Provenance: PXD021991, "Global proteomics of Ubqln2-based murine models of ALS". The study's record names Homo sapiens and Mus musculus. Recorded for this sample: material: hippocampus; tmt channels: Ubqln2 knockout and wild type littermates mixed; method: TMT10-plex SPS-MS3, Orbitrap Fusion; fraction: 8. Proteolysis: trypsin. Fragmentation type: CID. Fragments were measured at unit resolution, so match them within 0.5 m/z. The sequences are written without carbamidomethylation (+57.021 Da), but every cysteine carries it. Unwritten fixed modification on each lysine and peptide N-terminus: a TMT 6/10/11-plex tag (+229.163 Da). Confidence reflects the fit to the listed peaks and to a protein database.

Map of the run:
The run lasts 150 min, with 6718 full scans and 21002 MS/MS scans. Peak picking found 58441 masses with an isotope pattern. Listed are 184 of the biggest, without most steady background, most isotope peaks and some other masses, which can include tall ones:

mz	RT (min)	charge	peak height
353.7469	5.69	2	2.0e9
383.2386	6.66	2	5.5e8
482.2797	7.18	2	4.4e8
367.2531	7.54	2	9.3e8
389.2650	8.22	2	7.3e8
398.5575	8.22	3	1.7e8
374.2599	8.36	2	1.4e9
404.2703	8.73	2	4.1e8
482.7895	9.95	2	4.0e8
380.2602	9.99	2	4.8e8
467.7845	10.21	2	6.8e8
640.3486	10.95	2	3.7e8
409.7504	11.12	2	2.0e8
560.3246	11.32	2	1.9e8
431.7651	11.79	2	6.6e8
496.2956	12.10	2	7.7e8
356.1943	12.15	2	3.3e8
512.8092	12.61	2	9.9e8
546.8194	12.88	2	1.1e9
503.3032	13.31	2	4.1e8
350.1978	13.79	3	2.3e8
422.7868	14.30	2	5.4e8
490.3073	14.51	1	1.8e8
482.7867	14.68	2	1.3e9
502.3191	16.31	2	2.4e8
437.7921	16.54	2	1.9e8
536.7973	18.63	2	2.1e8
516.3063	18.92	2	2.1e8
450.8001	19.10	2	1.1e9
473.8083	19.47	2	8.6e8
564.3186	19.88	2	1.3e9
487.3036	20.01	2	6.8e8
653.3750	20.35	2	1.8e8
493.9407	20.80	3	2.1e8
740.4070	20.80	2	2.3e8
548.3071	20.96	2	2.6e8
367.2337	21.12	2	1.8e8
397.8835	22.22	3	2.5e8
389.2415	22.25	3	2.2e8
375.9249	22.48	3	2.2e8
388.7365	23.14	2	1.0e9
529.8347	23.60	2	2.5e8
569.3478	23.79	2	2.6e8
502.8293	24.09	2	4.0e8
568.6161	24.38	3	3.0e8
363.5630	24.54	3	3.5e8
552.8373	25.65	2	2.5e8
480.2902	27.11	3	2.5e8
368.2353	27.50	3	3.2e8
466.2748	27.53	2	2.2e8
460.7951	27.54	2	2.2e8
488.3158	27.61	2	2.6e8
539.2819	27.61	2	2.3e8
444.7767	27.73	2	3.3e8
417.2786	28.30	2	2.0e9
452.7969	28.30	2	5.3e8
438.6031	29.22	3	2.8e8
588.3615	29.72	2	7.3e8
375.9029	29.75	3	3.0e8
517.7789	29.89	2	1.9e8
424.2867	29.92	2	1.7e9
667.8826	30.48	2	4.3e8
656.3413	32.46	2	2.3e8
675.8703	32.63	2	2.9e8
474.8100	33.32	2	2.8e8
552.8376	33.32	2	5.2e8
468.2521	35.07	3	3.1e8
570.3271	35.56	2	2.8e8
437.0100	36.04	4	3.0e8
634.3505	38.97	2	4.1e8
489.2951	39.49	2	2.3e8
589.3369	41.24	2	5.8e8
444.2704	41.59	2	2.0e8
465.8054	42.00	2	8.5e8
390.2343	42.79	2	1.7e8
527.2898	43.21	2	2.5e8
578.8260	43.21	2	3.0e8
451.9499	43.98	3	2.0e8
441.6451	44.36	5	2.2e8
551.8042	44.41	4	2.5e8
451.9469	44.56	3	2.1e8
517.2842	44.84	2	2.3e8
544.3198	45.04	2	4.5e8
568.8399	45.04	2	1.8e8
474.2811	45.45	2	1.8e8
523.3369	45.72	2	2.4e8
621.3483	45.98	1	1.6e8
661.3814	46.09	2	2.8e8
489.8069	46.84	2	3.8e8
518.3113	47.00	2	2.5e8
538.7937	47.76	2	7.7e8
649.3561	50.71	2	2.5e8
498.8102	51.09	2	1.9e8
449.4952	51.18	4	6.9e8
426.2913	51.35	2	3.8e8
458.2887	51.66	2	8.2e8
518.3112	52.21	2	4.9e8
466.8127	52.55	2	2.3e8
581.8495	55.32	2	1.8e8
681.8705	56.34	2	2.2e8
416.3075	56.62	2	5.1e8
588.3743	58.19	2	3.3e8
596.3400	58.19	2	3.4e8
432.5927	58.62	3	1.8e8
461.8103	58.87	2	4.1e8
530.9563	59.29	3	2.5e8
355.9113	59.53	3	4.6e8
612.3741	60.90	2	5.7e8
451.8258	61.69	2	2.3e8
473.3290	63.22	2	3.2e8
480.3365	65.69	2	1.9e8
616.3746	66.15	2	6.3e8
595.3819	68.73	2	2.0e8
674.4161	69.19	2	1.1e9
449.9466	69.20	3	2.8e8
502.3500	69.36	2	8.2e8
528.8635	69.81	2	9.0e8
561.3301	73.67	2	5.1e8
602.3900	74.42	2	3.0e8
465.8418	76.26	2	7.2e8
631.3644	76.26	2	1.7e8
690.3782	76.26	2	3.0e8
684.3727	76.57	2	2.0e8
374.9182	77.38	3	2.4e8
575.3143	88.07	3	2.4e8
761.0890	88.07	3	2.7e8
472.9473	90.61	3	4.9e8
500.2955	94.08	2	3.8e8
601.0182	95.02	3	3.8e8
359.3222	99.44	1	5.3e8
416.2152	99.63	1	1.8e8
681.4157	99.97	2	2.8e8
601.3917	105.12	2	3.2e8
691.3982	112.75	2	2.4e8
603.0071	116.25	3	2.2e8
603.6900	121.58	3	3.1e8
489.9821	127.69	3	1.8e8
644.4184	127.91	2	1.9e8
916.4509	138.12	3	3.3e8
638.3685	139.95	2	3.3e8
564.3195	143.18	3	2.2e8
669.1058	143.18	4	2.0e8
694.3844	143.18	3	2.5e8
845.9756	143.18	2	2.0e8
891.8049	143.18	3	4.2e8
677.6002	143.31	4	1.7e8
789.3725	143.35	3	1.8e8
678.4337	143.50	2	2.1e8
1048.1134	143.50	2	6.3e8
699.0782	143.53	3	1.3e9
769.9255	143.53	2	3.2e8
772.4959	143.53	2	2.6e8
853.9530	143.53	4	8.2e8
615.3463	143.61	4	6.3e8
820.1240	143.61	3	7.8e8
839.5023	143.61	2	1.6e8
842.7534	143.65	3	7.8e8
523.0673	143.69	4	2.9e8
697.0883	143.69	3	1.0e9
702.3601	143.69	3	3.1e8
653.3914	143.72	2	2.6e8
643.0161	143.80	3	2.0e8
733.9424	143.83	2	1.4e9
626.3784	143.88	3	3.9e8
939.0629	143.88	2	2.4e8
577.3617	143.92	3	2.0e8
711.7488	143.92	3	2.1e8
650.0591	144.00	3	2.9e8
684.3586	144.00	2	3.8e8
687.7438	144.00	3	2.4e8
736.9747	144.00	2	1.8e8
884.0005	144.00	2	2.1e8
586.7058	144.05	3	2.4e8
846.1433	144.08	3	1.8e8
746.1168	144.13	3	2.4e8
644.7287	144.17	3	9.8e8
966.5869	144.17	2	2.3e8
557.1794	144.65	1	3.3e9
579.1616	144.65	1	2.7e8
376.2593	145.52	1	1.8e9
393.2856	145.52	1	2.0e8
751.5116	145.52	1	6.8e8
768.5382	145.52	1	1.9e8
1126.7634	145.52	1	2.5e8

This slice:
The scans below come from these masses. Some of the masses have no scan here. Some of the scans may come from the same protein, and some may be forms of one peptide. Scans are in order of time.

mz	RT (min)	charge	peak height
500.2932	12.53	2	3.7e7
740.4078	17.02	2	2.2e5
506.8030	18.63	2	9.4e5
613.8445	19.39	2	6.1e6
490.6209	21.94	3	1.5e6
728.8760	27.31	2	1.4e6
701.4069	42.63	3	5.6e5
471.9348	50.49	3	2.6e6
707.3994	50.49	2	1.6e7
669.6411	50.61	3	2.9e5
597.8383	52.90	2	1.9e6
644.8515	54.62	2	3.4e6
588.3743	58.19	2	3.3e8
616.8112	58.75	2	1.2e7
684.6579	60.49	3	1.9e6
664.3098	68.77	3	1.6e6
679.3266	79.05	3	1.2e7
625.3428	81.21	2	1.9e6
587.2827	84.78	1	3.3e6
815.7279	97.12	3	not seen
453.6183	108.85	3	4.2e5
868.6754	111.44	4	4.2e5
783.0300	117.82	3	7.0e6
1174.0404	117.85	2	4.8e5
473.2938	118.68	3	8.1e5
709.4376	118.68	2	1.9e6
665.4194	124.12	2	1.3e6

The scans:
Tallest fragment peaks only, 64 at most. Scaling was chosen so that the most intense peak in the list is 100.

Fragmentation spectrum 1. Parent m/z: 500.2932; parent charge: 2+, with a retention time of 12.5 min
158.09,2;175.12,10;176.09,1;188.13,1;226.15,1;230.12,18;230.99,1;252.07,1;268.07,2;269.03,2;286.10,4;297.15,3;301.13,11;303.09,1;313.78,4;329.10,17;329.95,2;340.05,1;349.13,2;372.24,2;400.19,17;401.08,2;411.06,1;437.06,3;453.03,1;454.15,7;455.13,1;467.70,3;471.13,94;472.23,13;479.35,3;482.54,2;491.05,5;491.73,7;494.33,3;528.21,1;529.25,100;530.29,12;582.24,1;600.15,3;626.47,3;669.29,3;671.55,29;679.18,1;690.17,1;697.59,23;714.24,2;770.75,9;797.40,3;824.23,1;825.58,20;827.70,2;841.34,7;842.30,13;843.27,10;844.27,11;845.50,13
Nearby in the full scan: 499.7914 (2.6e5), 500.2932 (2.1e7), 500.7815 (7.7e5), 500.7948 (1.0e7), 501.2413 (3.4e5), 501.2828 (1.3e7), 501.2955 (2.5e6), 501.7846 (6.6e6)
Ions assigned: 175.12 (y1) | 471.13 (y4) | 600.15 (y5) | 671.55 (y6) | 329.10 (b1) | 400.19 (b2) | 529.25 (b3) | 626.47 (b4) | 697.59 (b5) | 825.58 (b6) | 286.10 (y2-NH3) | 454.15 (y4-NH3) | 301.13 (a1) | 372.24 (a2) | 669.29 (a5) | 797.40 (a6) | 401.08 (b2 13C) | 455.13 (y4-NH3 13C) | 472.23 (y4 13C) | 530.29 (b3 13C)
Peptide matches:
1. VAEPAQR, firm, 98%

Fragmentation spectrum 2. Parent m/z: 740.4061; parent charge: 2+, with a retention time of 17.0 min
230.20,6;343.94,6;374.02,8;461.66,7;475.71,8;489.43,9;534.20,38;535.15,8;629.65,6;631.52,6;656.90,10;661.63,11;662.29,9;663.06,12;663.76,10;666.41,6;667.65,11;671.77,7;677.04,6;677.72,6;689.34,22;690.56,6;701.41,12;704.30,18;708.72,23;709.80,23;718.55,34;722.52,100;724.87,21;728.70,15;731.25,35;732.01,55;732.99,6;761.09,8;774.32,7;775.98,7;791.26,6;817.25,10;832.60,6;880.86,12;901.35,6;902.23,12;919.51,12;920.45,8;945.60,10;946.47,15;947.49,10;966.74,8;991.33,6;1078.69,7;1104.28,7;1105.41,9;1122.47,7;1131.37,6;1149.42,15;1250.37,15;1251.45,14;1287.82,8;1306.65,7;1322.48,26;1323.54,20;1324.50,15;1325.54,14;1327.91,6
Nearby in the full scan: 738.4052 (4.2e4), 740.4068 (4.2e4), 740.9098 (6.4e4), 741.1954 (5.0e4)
Ions assigned: 534.20 (y3) | 663.06 (y4) | 791.26 (y5) | 991.33 (y7) | 1149.42 (y9) | 689.34 (b5) | 817.25 (b6) | 946.47 (b7) | 1104.28 (b9) | 774.32 (y5-NH3) | 1131.37 (y9-H2O) | 374.02 (a2) | 731.25 (precursor-H2O^2) | 535.15 (y3 13C) | 947.49 (b7 13C)
Peptide matches:
1. TASAEQEGTK, firm, 99%

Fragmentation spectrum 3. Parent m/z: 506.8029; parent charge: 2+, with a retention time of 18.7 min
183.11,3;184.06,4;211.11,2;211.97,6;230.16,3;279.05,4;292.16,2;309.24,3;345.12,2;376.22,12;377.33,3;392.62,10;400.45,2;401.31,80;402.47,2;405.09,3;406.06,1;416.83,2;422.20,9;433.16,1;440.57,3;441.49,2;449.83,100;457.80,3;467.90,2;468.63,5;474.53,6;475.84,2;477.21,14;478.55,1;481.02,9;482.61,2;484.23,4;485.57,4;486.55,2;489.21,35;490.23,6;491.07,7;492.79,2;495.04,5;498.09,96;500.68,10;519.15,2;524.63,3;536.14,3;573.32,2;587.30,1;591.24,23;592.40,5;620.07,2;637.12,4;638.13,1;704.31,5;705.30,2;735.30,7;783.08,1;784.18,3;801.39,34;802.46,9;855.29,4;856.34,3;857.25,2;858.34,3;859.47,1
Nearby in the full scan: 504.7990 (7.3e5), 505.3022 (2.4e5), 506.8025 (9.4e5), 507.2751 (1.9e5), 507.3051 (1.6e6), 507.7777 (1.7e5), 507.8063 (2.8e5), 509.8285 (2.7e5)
Ions assigned: no assignments
Peptide matches: none found

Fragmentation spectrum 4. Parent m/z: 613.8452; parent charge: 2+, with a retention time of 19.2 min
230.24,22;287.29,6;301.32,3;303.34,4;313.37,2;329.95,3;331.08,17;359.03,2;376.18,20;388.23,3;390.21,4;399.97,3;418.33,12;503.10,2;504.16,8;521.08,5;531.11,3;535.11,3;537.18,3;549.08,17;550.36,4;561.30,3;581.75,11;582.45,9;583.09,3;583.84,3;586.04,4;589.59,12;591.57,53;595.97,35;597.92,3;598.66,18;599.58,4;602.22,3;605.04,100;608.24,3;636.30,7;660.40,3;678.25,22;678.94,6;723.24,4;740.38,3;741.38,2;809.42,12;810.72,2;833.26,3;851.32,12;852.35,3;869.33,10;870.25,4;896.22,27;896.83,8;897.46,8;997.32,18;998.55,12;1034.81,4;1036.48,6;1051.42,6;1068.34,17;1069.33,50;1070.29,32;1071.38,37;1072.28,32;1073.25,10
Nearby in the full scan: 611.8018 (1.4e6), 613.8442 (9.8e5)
Ions assigned: 376.18 (y1) | 504.16 (y2) | 591.57 (y3) | 678.25 (y4) | 809.42 (y5) | 896.22 (y6) | 331.08 (b1) | 418.33 (b2) | 549.08 (b3) | 636.30 (b4) | 723.24 (b5) | 851.32 (b6) | 660.40 (y4-H2O) | 531.11 (b3-H2O) | 833.26 (b6-H2O) | 390.21 (a2) | 521.08 (a3) | 608.24 (a4) | 605.04 (precursor-H2O^2) | 852.35 (b6 13C)
Peptide matches:
1. TSMSSQK, firm, 99%

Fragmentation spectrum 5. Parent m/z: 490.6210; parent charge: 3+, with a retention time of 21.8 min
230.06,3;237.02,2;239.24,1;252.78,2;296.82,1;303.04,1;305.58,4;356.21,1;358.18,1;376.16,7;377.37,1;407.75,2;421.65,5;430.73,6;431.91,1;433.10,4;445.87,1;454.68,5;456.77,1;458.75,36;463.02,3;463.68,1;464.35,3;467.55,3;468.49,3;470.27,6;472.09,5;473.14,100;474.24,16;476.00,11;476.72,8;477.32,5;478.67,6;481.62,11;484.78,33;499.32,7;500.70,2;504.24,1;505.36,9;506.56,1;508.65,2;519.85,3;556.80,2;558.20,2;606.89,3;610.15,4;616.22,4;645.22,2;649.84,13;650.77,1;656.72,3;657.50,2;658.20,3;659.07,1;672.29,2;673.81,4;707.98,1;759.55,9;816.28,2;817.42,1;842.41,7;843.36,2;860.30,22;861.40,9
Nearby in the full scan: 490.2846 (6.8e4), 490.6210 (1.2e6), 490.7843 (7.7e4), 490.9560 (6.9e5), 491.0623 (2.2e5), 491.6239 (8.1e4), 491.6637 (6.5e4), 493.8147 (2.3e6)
Ions assigned: 376.16 (y1) | 473.14 (y2) | 610.15 (y3) | 556.80 (y8^2) | 558.20 (b3) | 645.22 (b4) | 860.30 (b6) | 430.73 (b6^2) | 499.32 (b7^2) | 484.78 (precursor-H2O^3) | 474.24 (y2 13C) | 861.40 (b6 13C)
Peptide matches:
1. QLSSNTHPK, firm, 99%

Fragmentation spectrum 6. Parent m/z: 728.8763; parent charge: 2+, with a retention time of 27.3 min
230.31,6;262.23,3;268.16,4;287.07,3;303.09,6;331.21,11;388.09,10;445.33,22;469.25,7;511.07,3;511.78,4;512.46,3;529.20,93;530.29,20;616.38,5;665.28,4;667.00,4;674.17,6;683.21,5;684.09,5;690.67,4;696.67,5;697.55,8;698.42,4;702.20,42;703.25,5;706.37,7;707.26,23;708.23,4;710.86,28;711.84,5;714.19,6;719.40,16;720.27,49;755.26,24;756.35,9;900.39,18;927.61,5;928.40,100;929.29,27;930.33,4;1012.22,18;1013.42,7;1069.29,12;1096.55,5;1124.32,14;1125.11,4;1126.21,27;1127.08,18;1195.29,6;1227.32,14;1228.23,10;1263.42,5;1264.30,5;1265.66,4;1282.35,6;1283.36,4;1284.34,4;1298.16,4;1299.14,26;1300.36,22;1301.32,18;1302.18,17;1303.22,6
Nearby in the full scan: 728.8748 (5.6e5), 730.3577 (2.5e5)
Ions assigned: 529.20 (y5) | 755.26 (y7) | 1012.22 (y9) | 1069.29 (y10) | 1126.21 (y11) | 331.21 (b1) | 388.09 (b2) | 445.33 (b3) | 702.20 (b5) | 928.40 (b7) | 1124.32 (b9) | 1195.29 (b10) | 1282.35 (b11) | 511.07 (y5-H2O) | 303.09 (a1) | 674.17 (a5) | 900.39 (a7) | 530.29 (y5 13C) | 703.25 (b5 13C) | 756.35 (y7 13C) | 929.29 (b7 13C) | 1127.08 (y11 13C) | 1283.36 (b11 13C)
Peptide matches:
1. TGGPCPEPVASR, firm, 99%

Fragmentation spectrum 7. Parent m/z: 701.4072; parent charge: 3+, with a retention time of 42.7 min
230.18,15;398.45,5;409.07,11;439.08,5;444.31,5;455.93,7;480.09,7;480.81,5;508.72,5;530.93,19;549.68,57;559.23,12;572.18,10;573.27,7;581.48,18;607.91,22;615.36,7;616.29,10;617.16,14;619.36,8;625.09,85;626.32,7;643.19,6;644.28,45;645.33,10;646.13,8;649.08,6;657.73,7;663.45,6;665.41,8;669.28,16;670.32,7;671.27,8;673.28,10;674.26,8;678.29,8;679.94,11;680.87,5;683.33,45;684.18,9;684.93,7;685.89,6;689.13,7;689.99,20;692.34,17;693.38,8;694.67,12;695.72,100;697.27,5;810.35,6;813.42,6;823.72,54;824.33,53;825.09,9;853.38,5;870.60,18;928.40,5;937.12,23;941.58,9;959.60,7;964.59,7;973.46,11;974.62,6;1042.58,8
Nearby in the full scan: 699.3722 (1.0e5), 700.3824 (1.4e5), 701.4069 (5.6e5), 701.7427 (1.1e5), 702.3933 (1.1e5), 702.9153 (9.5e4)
Ions assigned: 230.18 (y2) | 813.42 (y5) | 959.60 (b5) | 530.93 (b6^2) | 581.48 (b7^2) | 617.16 (b8^2) | 823.72 (b10^2) | 549.68 (b10^3) | 937.12 (b12^2) | 625.09 (b12^3) | 572.18 (y9^2 or b7-H2O^2) | 607.91 (y10^2 or b8-H2O^2) | 870.60 (y6 or b4-H2O) | 941.58 (y7 or b5-H2O) | 695.72 (precursor-H2O^3)
Peptide matches:
1. KTEAATTAGKPEPN, firm, 99%

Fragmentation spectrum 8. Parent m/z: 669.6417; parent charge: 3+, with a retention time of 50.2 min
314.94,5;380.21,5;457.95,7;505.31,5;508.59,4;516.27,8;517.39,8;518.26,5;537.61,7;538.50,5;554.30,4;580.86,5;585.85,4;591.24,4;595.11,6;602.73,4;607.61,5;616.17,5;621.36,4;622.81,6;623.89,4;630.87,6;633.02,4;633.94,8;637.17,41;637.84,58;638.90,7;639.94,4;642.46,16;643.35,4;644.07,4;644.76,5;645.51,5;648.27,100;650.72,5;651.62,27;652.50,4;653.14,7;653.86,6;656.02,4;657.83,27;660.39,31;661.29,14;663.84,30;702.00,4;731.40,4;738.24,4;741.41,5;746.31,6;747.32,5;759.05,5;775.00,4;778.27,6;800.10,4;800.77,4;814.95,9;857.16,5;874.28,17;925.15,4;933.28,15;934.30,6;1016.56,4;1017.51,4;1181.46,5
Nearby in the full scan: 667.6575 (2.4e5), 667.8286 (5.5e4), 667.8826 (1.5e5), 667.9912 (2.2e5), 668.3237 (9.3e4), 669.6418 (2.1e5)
Ions assigned: 516.27 (y4) | 874.28 (y7) | 537.61 (y9^2) | 595.11 (y10^2) | 731.40 (b4) | 933.28 (b6) | 814.95 (b12^2) | 663.84 (precursor-H2O^3) | 934.30 (b6 13C)
Peptide matches:
1. VEWSSDTVDNEHM[+15.9949]GR, firm, 99%

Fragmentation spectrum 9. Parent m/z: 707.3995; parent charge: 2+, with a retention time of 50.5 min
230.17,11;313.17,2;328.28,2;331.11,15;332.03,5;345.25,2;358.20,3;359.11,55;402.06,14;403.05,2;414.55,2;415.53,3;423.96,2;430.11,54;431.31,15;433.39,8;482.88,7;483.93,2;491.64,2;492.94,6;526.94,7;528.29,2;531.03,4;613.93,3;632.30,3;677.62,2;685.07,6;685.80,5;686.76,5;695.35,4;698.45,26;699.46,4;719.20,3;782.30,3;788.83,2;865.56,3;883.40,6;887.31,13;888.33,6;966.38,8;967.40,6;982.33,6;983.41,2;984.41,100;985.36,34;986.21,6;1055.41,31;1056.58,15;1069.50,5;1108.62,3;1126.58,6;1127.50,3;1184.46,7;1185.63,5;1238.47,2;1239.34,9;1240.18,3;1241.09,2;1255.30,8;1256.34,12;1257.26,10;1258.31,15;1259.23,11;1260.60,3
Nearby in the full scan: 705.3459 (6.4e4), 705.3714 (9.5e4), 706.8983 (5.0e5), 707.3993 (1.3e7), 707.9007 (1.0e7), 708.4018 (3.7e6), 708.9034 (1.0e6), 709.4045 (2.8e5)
Ions assigned: 531.03 (y5) | 632.30 (y6) | 719.20 (y7) | 887.31 (y9) | 984.41 (y10) | 1055.41 (y11) | 528.29 (y11^2) | 359.11 (b1) | 430.11 (b2) | 695.35 (b5) | 782.30 (b6) | 883.40 (b7) | 982.33 (b8) | 1069.50 (b9) | 1126.58 (b10) | 1239.34 (b11) | 966.38 (y10-H2O) | 331.11 (a1) | 402.06 (a2) | 698.45 (precursor-H2O^2) | 888.33 (y9 13C) | 983.41 (b8 13C) | 985.36 (y10 13C) | 1056.58 (y11 13C) | 1127.50 (b10 13C) | 1240.18 (b11 13C)
Peptide matches:
1. EAPPASTVSGIR, firm, 99%

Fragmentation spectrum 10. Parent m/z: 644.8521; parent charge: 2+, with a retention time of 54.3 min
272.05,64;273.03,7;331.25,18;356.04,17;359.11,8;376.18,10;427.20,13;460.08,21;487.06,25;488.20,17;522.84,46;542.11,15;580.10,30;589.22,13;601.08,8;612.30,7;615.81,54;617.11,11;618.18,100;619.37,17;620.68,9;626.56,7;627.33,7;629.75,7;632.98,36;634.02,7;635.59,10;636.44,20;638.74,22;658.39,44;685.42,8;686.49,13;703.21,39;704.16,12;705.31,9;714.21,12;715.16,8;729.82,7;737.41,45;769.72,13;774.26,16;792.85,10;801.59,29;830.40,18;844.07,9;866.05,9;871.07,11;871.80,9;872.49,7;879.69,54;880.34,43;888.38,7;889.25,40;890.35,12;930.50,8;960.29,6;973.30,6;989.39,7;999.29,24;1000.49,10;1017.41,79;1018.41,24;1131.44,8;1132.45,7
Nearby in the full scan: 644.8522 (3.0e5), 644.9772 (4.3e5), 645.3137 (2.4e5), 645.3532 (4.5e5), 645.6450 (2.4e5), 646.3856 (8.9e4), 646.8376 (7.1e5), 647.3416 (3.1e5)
Ions assigned: 272.05 (y2) | 930.50 (y8) | 359.11 (b1) | 601.08 (b3) | 714.21 (b4) | 888.38 (b6) | 1017.41 (b7) | 331.25 (a1) | 460.08 (a2) | 989.39 (a7) | 488.20 (b2 or y4) | 801.59 (y7 or b5) | 1018.41 (b7 13C)
Peptide matches:
1. EELLSSEPR, firm, 98%

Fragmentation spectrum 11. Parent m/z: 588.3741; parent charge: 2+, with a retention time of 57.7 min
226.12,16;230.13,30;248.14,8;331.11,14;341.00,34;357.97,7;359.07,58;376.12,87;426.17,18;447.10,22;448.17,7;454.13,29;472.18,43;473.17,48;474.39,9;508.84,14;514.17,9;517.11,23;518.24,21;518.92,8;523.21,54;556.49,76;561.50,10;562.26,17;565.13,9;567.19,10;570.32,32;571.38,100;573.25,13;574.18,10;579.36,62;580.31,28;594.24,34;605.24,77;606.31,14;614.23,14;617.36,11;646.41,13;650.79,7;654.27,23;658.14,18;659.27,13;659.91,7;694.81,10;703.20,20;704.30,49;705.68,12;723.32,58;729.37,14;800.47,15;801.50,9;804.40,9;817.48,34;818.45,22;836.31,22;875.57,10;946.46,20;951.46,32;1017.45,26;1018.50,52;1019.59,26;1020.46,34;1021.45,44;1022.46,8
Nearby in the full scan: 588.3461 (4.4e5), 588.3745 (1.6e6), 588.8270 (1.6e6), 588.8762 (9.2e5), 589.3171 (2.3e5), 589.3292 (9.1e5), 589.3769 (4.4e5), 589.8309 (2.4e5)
Ions assigned: 376.12 (y1) | 447.10 (y2) | 518.24 (y3) | 605.24 (y4) | 704.30 (y5) | 817.48 (y6) | 359.07 (b1) | 472.18 (b2) | 571.38 (b3) | 658.14 (b4) | 729.37 (b5) | 454.13 (b2-H2O) | 331.11 (a1) | 800.47 (b6 or y6-NH3) | 579.36 (precursor-H2O^2) | 448.17 (y2 13C) | 606.31 (y4 13C) | 818.45 (y6 13C)
Peptide matches:
1. ELVSAAK, fair, 70%
2. EIVSAAK, speculative, 25%
I/L variants: identical fragment masses.

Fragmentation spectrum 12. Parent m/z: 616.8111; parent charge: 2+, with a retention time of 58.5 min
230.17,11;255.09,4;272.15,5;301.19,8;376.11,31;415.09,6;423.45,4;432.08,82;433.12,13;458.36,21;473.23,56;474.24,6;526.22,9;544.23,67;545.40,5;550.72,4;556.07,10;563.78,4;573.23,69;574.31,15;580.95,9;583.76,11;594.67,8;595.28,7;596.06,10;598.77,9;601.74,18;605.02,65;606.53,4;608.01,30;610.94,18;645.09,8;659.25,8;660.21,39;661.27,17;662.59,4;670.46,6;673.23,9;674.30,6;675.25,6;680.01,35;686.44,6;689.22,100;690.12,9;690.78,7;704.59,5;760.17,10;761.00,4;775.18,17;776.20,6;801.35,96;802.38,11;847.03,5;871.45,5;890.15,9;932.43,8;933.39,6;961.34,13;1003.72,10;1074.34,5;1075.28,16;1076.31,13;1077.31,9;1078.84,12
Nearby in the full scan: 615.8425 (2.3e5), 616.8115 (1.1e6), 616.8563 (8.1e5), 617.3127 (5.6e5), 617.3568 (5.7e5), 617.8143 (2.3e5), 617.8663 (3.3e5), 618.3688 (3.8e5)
Ions assigned: 272.15 (y2) | 432.08 (y3) | 660.21 (y5) | 775.18 (y6) | 890.15 (y7) | 458.36 (b2) | 573.23 (b3) | 686.44 (b4) | 801.35 (b5) | 961.34 (b6) | 255.09 (y2-NH3) | 415.09 (y3-NH3) | 608.01 (precursor-H2O^2) | 433.12 (y3 13C) | 574.31 (b3 13C) | 661.27 (y5 13C) | 776.20 (y6 13C) | 802.38 (b5 13C)
Peptide matches:
1. LDDLDCPR, firm, 98%

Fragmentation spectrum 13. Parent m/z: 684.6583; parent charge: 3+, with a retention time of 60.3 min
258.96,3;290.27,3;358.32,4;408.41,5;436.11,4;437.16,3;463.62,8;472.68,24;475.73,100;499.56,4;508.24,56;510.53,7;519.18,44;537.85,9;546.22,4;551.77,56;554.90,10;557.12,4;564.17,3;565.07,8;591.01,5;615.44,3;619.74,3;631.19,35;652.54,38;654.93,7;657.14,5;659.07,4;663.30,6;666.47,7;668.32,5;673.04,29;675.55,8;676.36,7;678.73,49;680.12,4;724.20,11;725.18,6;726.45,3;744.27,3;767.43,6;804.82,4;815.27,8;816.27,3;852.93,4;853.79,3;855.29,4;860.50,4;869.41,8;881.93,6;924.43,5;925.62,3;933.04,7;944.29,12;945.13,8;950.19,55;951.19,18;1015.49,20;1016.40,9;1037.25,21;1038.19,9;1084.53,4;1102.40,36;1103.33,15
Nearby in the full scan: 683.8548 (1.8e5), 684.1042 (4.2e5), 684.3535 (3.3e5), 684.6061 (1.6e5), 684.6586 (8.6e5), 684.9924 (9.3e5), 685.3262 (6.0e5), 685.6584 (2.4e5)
Ions assigned: 565.07 (y4) | 950.19 (y7) | 475.73 (y7^2) | 1037.25 (y8) | 519.18 (y8^2) | 554.90 (y9^2) | 855.29 (y14^2) | 815.27 (b5) | 944.29 (b6) | 472.68 (b6^2) | 1015.49 (b7) | 508.24 (b7^2) | 1102.40 (b8) | 551.77 (b8^2) | 744.27 (b11^2) | 881.93 (b13^2) | 668.32 (b4-H2O) | 678.73 (precursor-H2O^3) | 816.27 (b5 13C) | 945.13 (b6 13C) | 951.19 (y7 13C) | 1016.40 (b7 13C) | 1038.19 (y8 13C) | 1103.33 (b8 13C)
Peptide matches:
1. ILTEEEASPQCQM[+15.9949]DR, firm, 99%

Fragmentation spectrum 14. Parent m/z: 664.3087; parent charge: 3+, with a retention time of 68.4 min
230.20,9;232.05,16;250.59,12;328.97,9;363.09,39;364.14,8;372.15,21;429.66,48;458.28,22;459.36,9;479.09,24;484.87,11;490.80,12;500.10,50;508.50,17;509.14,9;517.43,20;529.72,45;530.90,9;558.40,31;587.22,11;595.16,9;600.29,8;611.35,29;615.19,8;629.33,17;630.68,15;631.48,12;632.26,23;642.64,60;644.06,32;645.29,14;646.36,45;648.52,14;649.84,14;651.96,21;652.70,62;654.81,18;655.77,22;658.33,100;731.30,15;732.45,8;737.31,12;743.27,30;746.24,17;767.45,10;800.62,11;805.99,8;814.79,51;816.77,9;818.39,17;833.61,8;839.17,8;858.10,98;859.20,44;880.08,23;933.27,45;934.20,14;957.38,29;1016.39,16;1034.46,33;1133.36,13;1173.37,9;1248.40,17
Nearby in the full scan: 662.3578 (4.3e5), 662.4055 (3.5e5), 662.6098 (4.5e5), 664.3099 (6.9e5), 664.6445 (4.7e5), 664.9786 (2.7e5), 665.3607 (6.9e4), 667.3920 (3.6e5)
Against scan 8, this peptide measures about 16.00 Da lighter. Shared peaks include that scan's b4, b6 and b12^2. Moved by the same mass, divided by the ion's charge: scan 8's y4 to 500.10, y7 to 858.10, y9^2 to 529.72, y10^2 to 587.22.
Ions assigned: 232.05 (y2) | 363.09 (y3) | 500.10 (y4) | 250.59 (y4^2) | 629.33 (y5) | 743.27 (y6) | 372.15 (y6^2) | 858.10 (y7) | 429.66 (y7^2) | 957.38 (y8) | 479.09 (y8^2) | 529.72 (y9^2) | 1173.37 (y10) | 587.22 (y10^2) | 630.68 (y11^2) | 767.45 (y13^2) | 328.97 (b1) | 458.28 (b2) | 644.06 (b3) | 731.30 (b4) | 818.39 (b5) | 933.27 (b6) | 1034.46 (b7) | 1133.36 (b8) | 1248.40 (b9) | 746.24 (b11^2) | 814.79 (b12^2) | 1016.39 (b7-H2O) | 558.40 (b8-H2O^2) | 737.31 (b11-H2O^2) | 805.99 (b12-H2O^2) | 658.33 (precursor-H2O^3) | 364.14 (y3 13C) | 459.36 (b2 13C) | 732.45 (b4 13C) | 859.20 (y7 13C) | 934.20 (b6 13C)
Peptide matches:
1. VEWSSDTVDNEHMGR, firm, 99%

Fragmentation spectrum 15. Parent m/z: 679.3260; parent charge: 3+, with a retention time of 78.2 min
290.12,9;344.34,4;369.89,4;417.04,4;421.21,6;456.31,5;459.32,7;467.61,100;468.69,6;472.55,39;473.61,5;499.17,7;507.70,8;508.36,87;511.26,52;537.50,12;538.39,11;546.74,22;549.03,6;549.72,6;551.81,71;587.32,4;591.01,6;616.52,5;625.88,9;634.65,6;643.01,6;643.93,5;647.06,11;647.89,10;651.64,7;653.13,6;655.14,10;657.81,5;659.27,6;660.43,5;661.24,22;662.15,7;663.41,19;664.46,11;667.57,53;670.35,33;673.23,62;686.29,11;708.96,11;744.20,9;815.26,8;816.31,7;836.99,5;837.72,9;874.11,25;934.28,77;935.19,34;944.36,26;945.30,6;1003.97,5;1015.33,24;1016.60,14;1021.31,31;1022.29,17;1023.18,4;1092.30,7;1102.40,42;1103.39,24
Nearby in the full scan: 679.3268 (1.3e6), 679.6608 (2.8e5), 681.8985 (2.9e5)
Against scan 13, the neutral mass is about 16.00 Da lighter. The peaks in common include scan 13's b5, b6, b7, b7^2, b8, b8^2 and b11^2. Moved by the same mass, divided by the ion's charge: scan 13's b13^2 to 874.11, y4 to 549.03, y7 to 934.28, y7^2 to 467.61, y8 to 1021.31.
Ions assigned: 290.12 (y2) | 549.03 (y4) | 934.28 (y7) | 467.61 (y7^2) | 1021.31 (y8) | 511.26 (y8^2) | 1092.30 (y9) | 546.74 (y9^2) | 456.31 (b2) | 686.29 (b4) | 815.26 (b5) | 944.36 (b6) | 1015.33 (b7) | 508.36 (b7^2) | 1102.40 (b8) | 551.81 (b8^2) | 744.20 (b11^2) | 874.11 (b13^2) | 499.17 (b7-H2O^2) | 655.14 (b10-H2O^2) | 673.23 (precursor-H2O^3) | 935.19 (y7 13C) | 945.30 (b6 13C) | 1022.29 (y8 13C) | 1103.39 (b8 13C)
Peptide matches:
1. ILTEEEASPQCQMDR, firm, 99%

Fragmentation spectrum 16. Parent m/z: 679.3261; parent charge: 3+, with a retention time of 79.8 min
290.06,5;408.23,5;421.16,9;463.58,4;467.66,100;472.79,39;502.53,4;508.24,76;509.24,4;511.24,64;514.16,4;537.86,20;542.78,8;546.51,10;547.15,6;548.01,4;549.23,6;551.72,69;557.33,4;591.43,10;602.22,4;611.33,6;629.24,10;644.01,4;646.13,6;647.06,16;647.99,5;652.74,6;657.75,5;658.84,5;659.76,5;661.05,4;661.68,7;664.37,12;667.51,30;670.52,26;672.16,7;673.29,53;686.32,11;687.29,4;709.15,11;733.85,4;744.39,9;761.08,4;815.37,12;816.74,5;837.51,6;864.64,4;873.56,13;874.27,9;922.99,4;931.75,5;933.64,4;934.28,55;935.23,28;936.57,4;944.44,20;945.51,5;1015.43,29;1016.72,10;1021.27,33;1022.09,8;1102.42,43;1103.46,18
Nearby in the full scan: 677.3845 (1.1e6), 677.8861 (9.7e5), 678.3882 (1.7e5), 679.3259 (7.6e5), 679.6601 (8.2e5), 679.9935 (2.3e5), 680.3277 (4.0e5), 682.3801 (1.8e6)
The same precursor as scan 15, but 2 min later. Shared peaks include scan 15's b13^2, y2, y4, y7, y7^2, y8, y8^2 and y9^2.
Ions assigned: 290.06 (y2) | 421.16 (y3) | 549.23 (y4) | 709.15 (y5) | 934.28 (y7) | 467.66 (y7^2) | 1021.27 (y8) | 511.24 (y8^2) | 546.51 (y9^2) | 611.33 (y10^2) | 557.33 (b3) | 686.32 (b4) | 815.37 (b5) | 944.44 (b6) | 472.79 (b6^2) | 1015.43 (b7) | 508.24 (b7^2) | 1102.42 (b8) | 551.72 (b8^2) | 664.37 (b10^2) | 744.39 (b11^2) | 874.27 (b13^2) | 537.86 (y9-H2O^2) | 542.78 (b8-H2O^2) | 591.43 (b9-H2O^2) | 673.29 (precursor-H2O^3) | 687.29 (b4 13C) | 935.23 (y7 13C) | 945.51 (b6 13C) | 1022.09 (y8 13C) | 1103.46 (b8 13C)
Peptide matches:
1. ILTEEEASPQCQMDR, firm, 99%

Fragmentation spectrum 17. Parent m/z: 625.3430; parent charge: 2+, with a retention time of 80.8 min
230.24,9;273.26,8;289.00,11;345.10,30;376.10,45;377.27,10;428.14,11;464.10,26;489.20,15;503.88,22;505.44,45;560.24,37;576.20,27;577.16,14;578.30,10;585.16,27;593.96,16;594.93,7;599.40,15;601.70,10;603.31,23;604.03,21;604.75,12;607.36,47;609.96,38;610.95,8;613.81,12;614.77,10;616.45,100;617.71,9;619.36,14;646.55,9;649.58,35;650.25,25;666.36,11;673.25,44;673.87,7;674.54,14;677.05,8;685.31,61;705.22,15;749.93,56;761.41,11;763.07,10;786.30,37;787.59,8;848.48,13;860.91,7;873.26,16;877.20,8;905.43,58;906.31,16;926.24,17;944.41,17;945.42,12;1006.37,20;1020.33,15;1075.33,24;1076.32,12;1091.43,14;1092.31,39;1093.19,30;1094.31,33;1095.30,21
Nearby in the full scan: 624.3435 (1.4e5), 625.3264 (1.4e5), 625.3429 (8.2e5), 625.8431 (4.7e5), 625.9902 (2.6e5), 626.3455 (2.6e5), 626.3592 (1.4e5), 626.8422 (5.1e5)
Ions assigned: 464.10 (y4) | 761.41 (y7) | 848.48 (y8) | 905.43 (y9) | 345.10 (b1) | 489.20 (b3) | 560.24 (b4) | 673.25 (b5) | 786.30 (b6) | 873.26 (b7) | 944.41 (b8) | 1075.33 (b9) | 289.00 (y2-NH3 or y5^2) | 616.45 (precursor-H2O^2) | 906.31 (y9 13C) | 945.42 (b8 13C) | 1076.32 (b9 13C)
Peptide matches:
1. DGSALISAMR, firm, 99%

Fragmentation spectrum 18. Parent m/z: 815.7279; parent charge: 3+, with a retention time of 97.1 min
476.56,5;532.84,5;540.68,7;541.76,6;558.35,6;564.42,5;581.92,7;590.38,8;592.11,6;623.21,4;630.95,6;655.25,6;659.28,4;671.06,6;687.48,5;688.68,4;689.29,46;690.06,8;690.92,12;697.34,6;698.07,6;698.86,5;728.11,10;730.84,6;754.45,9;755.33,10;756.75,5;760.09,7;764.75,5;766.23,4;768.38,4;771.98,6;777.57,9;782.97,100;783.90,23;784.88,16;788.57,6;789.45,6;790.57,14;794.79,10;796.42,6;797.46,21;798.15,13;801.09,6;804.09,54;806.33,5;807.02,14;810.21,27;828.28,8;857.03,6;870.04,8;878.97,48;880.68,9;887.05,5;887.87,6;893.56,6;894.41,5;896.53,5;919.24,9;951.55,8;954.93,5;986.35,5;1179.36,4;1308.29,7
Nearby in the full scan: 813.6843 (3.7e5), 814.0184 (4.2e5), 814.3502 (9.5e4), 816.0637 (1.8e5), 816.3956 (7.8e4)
Ions assigned: 689.29 (y4) | 790.57 (y5) | 919.24 (y6) | 766.23 (b4) | 951.55 (b6) | 1179.36 (b8) | 590.38 (b8^2) | 828.28 (b12^2) | 878.97 (b13^2)
Peptide matches:
1. VNCYGQEVESMETPESK, good, 90%

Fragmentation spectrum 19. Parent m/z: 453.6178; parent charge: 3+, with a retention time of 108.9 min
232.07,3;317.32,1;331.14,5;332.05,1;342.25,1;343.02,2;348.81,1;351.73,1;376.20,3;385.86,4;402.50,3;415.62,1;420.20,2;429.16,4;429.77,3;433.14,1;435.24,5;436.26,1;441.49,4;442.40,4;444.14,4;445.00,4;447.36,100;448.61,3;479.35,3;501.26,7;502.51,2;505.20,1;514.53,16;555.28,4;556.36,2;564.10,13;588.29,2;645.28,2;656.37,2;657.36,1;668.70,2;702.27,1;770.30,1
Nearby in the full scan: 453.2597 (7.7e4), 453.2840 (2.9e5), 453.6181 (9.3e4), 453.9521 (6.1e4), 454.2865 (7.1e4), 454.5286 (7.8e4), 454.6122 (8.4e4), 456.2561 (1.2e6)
Ions assigned: 232.07 (y2) | 331.14 (y3) | 444.14 (y4) | 501.26 (y5) | 588.29 (y6) | 645.28 (y7) | 656.37 (b4) | 385.86 (b6^2) | 429.16 (b7^2) | 514.53 (b9^2) | 564.10 (b10^2) | 447.36 (precursor-H2O^3) | 657.36 (b4 13C)
Peptide matches:
1. ILVTGGSGLVGR as its M+1 isotope, firm, 99%

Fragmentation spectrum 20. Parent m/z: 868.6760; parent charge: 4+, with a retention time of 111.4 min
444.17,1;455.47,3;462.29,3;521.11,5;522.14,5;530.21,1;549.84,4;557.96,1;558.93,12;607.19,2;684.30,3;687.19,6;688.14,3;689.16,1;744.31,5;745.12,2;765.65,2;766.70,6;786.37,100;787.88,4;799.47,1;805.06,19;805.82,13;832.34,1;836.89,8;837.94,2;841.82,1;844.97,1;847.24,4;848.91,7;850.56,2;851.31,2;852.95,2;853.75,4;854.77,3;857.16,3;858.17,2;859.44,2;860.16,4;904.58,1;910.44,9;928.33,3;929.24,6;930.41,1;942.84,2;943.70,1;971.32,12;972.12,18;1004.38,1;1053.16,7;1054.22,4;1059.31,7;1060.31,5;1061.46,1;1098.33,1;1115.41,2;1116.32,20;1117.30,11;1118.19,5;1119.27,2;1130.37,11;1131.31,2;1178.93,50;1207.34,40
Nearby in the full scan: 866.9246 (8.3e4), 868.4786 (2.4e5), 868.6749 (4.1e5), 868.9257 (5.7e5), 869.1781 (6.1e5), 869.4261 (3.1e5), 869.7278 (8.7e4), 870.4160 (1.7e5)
Ions assigned: 971.32 (y19^2) | 1130.37 (y22^2) | 1178.93 (y23^2) | 786.37 (y23^3) | 1207.34 (y24^2) | 805.06 (y24^3) | 462.29 (b2) | 687.19 (b4) | 744.31 (b5) | 1059.31 (b8) | 1116.32 (b9) | 972.12 (b18^2) | 558.93 (b3 or b9^2) | 910.44 (b7-H2O or y27^3) | 688.14 (b4 13C) | 745.12 (b5 13C) | 1060.31 (b8 13C) | 1117.30 (b9 13C)
Peptide matches:
1. MTPQGPSMGPPGYGGNPSVR[+28.0313]PGLAQSGMDQSR, speculative, 30%

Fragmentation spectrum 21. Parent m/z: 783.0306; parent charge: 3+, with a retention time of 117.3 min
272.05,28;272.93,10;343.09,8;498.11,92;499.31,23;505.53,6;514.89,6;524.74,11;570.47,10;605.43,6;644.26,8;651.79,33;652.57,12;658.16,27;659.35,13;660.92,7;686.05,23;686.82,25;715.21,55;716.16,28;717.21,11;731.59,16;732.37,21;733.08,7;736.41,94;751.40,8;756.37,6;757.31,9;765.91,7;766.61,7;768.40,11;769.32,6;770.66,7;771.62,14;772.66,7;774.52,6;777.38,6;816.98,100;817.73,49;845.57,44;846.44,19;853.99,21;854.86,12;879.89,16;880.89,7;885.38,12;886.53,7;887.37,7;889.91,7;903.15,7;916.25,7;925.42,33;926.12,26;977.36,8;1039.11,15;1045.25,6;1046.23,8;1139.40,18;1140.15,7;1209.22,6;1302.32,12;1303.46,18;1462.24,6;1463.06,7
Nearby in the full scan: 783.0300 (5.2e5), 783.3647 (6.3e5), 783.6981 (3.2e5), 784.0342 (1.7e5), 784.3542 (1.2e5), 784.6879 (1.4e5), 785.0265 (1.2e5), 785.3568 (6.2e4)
Ions assigned: 272.05 (y2) | 498.11 (y4) | 658.16 (y5) | 715.21 (y6) | 885.38 (y8) | 1045.25 (y9) | 686.05 (y11^2) | 343.09 (b1) | 644.26 (b4) | 1139.40 (b8) | 651.79 (b9^2) | 731.59 (b10^2) | 816.98 (b12^2) | 845.57 (b13^2) | 925.42 (b14^2) | 757.31 (y12-H2O^2) | 916.25 (b14-H2O^2) | 659.35 (y5 13C) | 716.16 (y6 13C) | 886.53 (y8 13C)
Peptide matches:
1. ISTLGDCYYCVAGCPEPR, firm, 99%

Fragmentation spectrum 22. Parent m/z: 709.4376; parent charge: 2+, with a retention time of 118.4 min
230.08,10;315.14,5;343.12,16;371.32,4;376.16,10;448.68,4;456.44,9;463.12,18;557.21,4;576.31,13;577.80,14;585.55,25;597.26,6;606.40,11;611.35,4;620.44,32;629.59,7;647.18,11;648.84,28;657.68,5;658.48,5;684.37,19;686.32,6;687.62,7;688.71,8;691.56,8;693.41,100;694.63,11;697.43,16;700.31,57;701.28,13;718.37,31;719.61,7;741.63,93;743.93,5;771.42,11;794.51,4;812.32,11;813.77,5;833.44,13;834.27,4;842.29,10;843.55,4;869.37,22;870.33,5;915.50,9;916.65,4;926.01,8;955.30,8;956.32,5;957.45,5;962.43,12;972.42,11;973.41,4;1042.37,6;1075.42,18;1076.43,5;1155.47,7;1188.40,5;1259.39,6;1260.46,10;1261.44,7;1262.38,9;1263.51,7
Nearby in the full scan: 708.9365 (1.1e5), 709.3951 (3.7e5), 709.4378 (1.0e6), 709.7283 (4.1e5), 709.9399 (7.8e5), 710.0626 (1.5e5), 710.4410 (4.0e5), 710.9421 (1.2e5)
Ions assigned: 376.16 (y1) | 463.12 (y2) | 576.31 (y3) | 647.18 (y4) | 718.37 (y5) | 833.44 (y6) | 962.43 (y7) | 1075.42 (y8) | 343.12 (b1) | 456.44 (b2) | 771.42 (b5) | 842.29 (b6) | 955.30 (b7) | 1042.37 (b8) | 315.14 (a1) | 557.21 (a3) | 834.27 (y6 13C) | 956.32 (b7 13C) | 1076.43 (y8 13C)
Peptide matches:
1. LLEDAALSK, firm, 99%

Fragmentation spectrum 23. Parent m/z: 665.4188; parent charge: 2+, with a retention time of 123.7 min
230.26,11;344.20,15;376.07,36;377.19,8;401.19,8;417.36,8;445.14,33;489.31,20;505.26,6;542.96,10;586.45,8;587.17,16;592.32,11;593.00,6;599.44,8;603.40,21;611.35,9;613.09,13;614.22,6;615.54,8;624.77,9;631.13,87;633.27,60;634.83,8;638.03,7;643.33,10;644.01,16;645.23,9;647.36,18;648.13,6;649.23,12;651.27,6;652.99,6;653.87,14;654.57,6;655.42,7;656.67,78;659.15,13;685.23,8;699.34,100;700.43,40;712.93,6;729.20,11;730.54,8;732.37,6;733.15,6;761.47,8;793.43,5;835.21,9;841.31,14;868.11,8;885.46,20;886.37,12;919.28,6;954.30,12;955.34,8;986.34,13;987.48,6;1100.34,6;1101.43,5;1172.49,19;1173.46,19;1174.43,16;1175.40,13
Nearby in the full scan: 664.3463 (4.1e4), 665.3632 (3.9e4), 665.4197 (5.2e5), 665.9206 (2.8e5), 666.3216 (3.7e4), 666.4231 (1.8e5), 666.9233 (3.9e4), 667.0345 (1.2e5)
Ions assigned: 376.07 (y1) | 489.31 (y2) | 699.34 (y4) | 885.46 (y5) | 986.34 (y6) | 344.20 (b1) | 445.14 (b2) | 631.13 (b3) | 841.31 (b5) | 954.30 (b6) | 613.09 (b3-H2O) | 656.67 (precursor-H2O^2) | 377.19 (y1 13C) | 700.43 (y4 13C) | 886.37 (y5 13C) | 955.34 (b6 13C) | 987.48 (y6 13C)
Peptide matches:
1. NTWPILK, good, 90%

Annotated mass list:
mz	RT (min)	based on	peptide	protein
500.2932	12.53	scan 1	VAEPAQR	Cpne6
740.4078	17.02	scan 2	TASAEQEGTK	Icam5
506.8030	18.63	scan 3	unknown	-
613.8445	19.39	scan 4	TSMSSQK	Tacc1
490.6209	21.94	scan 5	QLSSNTHPK	Adcy9
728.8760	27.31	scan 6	TGGPCPEPVASR	Tacc1
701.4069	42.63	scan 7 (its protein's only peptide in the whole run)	KTEAATTAGKPEPN	Map4 (rests on one peptide)
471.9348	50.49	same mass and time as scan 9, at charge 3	EAPPASTVSGIR	Oxr1
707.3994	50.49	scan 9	EAPPASTVSGIR	Oxr1
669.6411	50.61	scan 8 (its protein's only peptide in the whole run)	VEWSSDTVDNEHM[+15.9949]GR	Ppp1r11 (rests on one peptide)
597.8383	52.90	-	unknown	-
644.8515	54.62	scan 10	EELLSSEPR	Oxr1
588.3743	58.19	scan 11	ELVSAAK (I or L uncertain)	Ophn1 (or a close relative)
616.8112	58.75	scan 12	LDDLDCPR	Icam5
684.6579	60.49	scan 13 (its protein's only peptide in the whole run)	ILTEEEASPQCQM[+15.9949]DR	Nckipsd (rests on one peptide)
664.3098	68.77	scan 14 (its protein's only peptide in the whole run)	VEWSSDTVDNEHMGR	Ppp1r11 (rests on one peptide)
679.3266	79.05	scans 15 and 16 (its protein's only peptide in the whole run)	ILTEEEASPQCQMDR	Nckipsd (rests on one peptide)
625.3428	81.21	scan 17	DGSALISAMR	Ophn1
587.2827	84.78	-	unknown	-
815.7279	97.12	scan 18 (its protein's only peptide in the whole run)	VNCYGQEVESMETPESK	Zbtb14 (rests on one peptide)
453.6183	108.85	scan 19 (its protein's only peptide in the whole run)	ILVTGGSGLVGR as its M+1 isotope	Gfus (rests on one peptide)
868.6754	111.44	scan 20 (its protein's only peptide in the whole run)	MTPQGPSMGPPGYGGNPSVR[+28.0313]PGLAQSGMDQSR (only a guess)	Smarcd1, if the peptide is right (rests on one peptide)
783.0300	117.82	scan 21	ISTLGDCYYCVAGCPEPR	Adcy9
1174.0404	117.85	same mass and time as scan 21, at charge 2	ISTLGDCYYCVAGCPEPR	Adcy9
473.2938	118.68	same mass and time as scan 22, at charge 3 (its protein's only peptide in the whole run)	LLEDAALSK	Smarcd1 (rests on one peptide)
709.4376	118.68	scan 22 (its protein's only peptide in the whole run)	LLEDAALSK	Smarcd1 (rests on one peptide)
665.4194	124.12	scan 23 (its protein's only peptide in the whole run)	NTWPILK	Inpp5j (rests on one peptide)

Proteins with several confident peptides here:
- Scans 2 and 12: 2 peptides of Intercellular adhesion molecule 5 (Icam5, Q60625). These scans cover residues 289-298 and 410-417 of its 917 residues.
- Scans 4 and 6: 2 peptides of Transforming acidic coiled-coil-containing protein 1 (Tacc1, Q6Y685). These scans cover residues 216-227 and 628-634 of its 774 residues.
- Scans 5 and 21: 2 peptides of Adenylate cyclase type 9 (Adcy9, P51830). These scans cover residues 36-44 and 438-455 of its 1353 residues.
- Scans 9 and 10: 2 peptides of Oxidation resistance protein 1 (Oxr1, Q4KMM3). These scans cover residues 184-195 and 350-358 of its 866 residues.
- Scans 11 and 17: 2 peptides of Oligophrenin-1 (Ophn1, Q99J31). These scans cover residues 42-51 and 468-474 of its 802 residues. 1 of the peptides could also come from a close relative.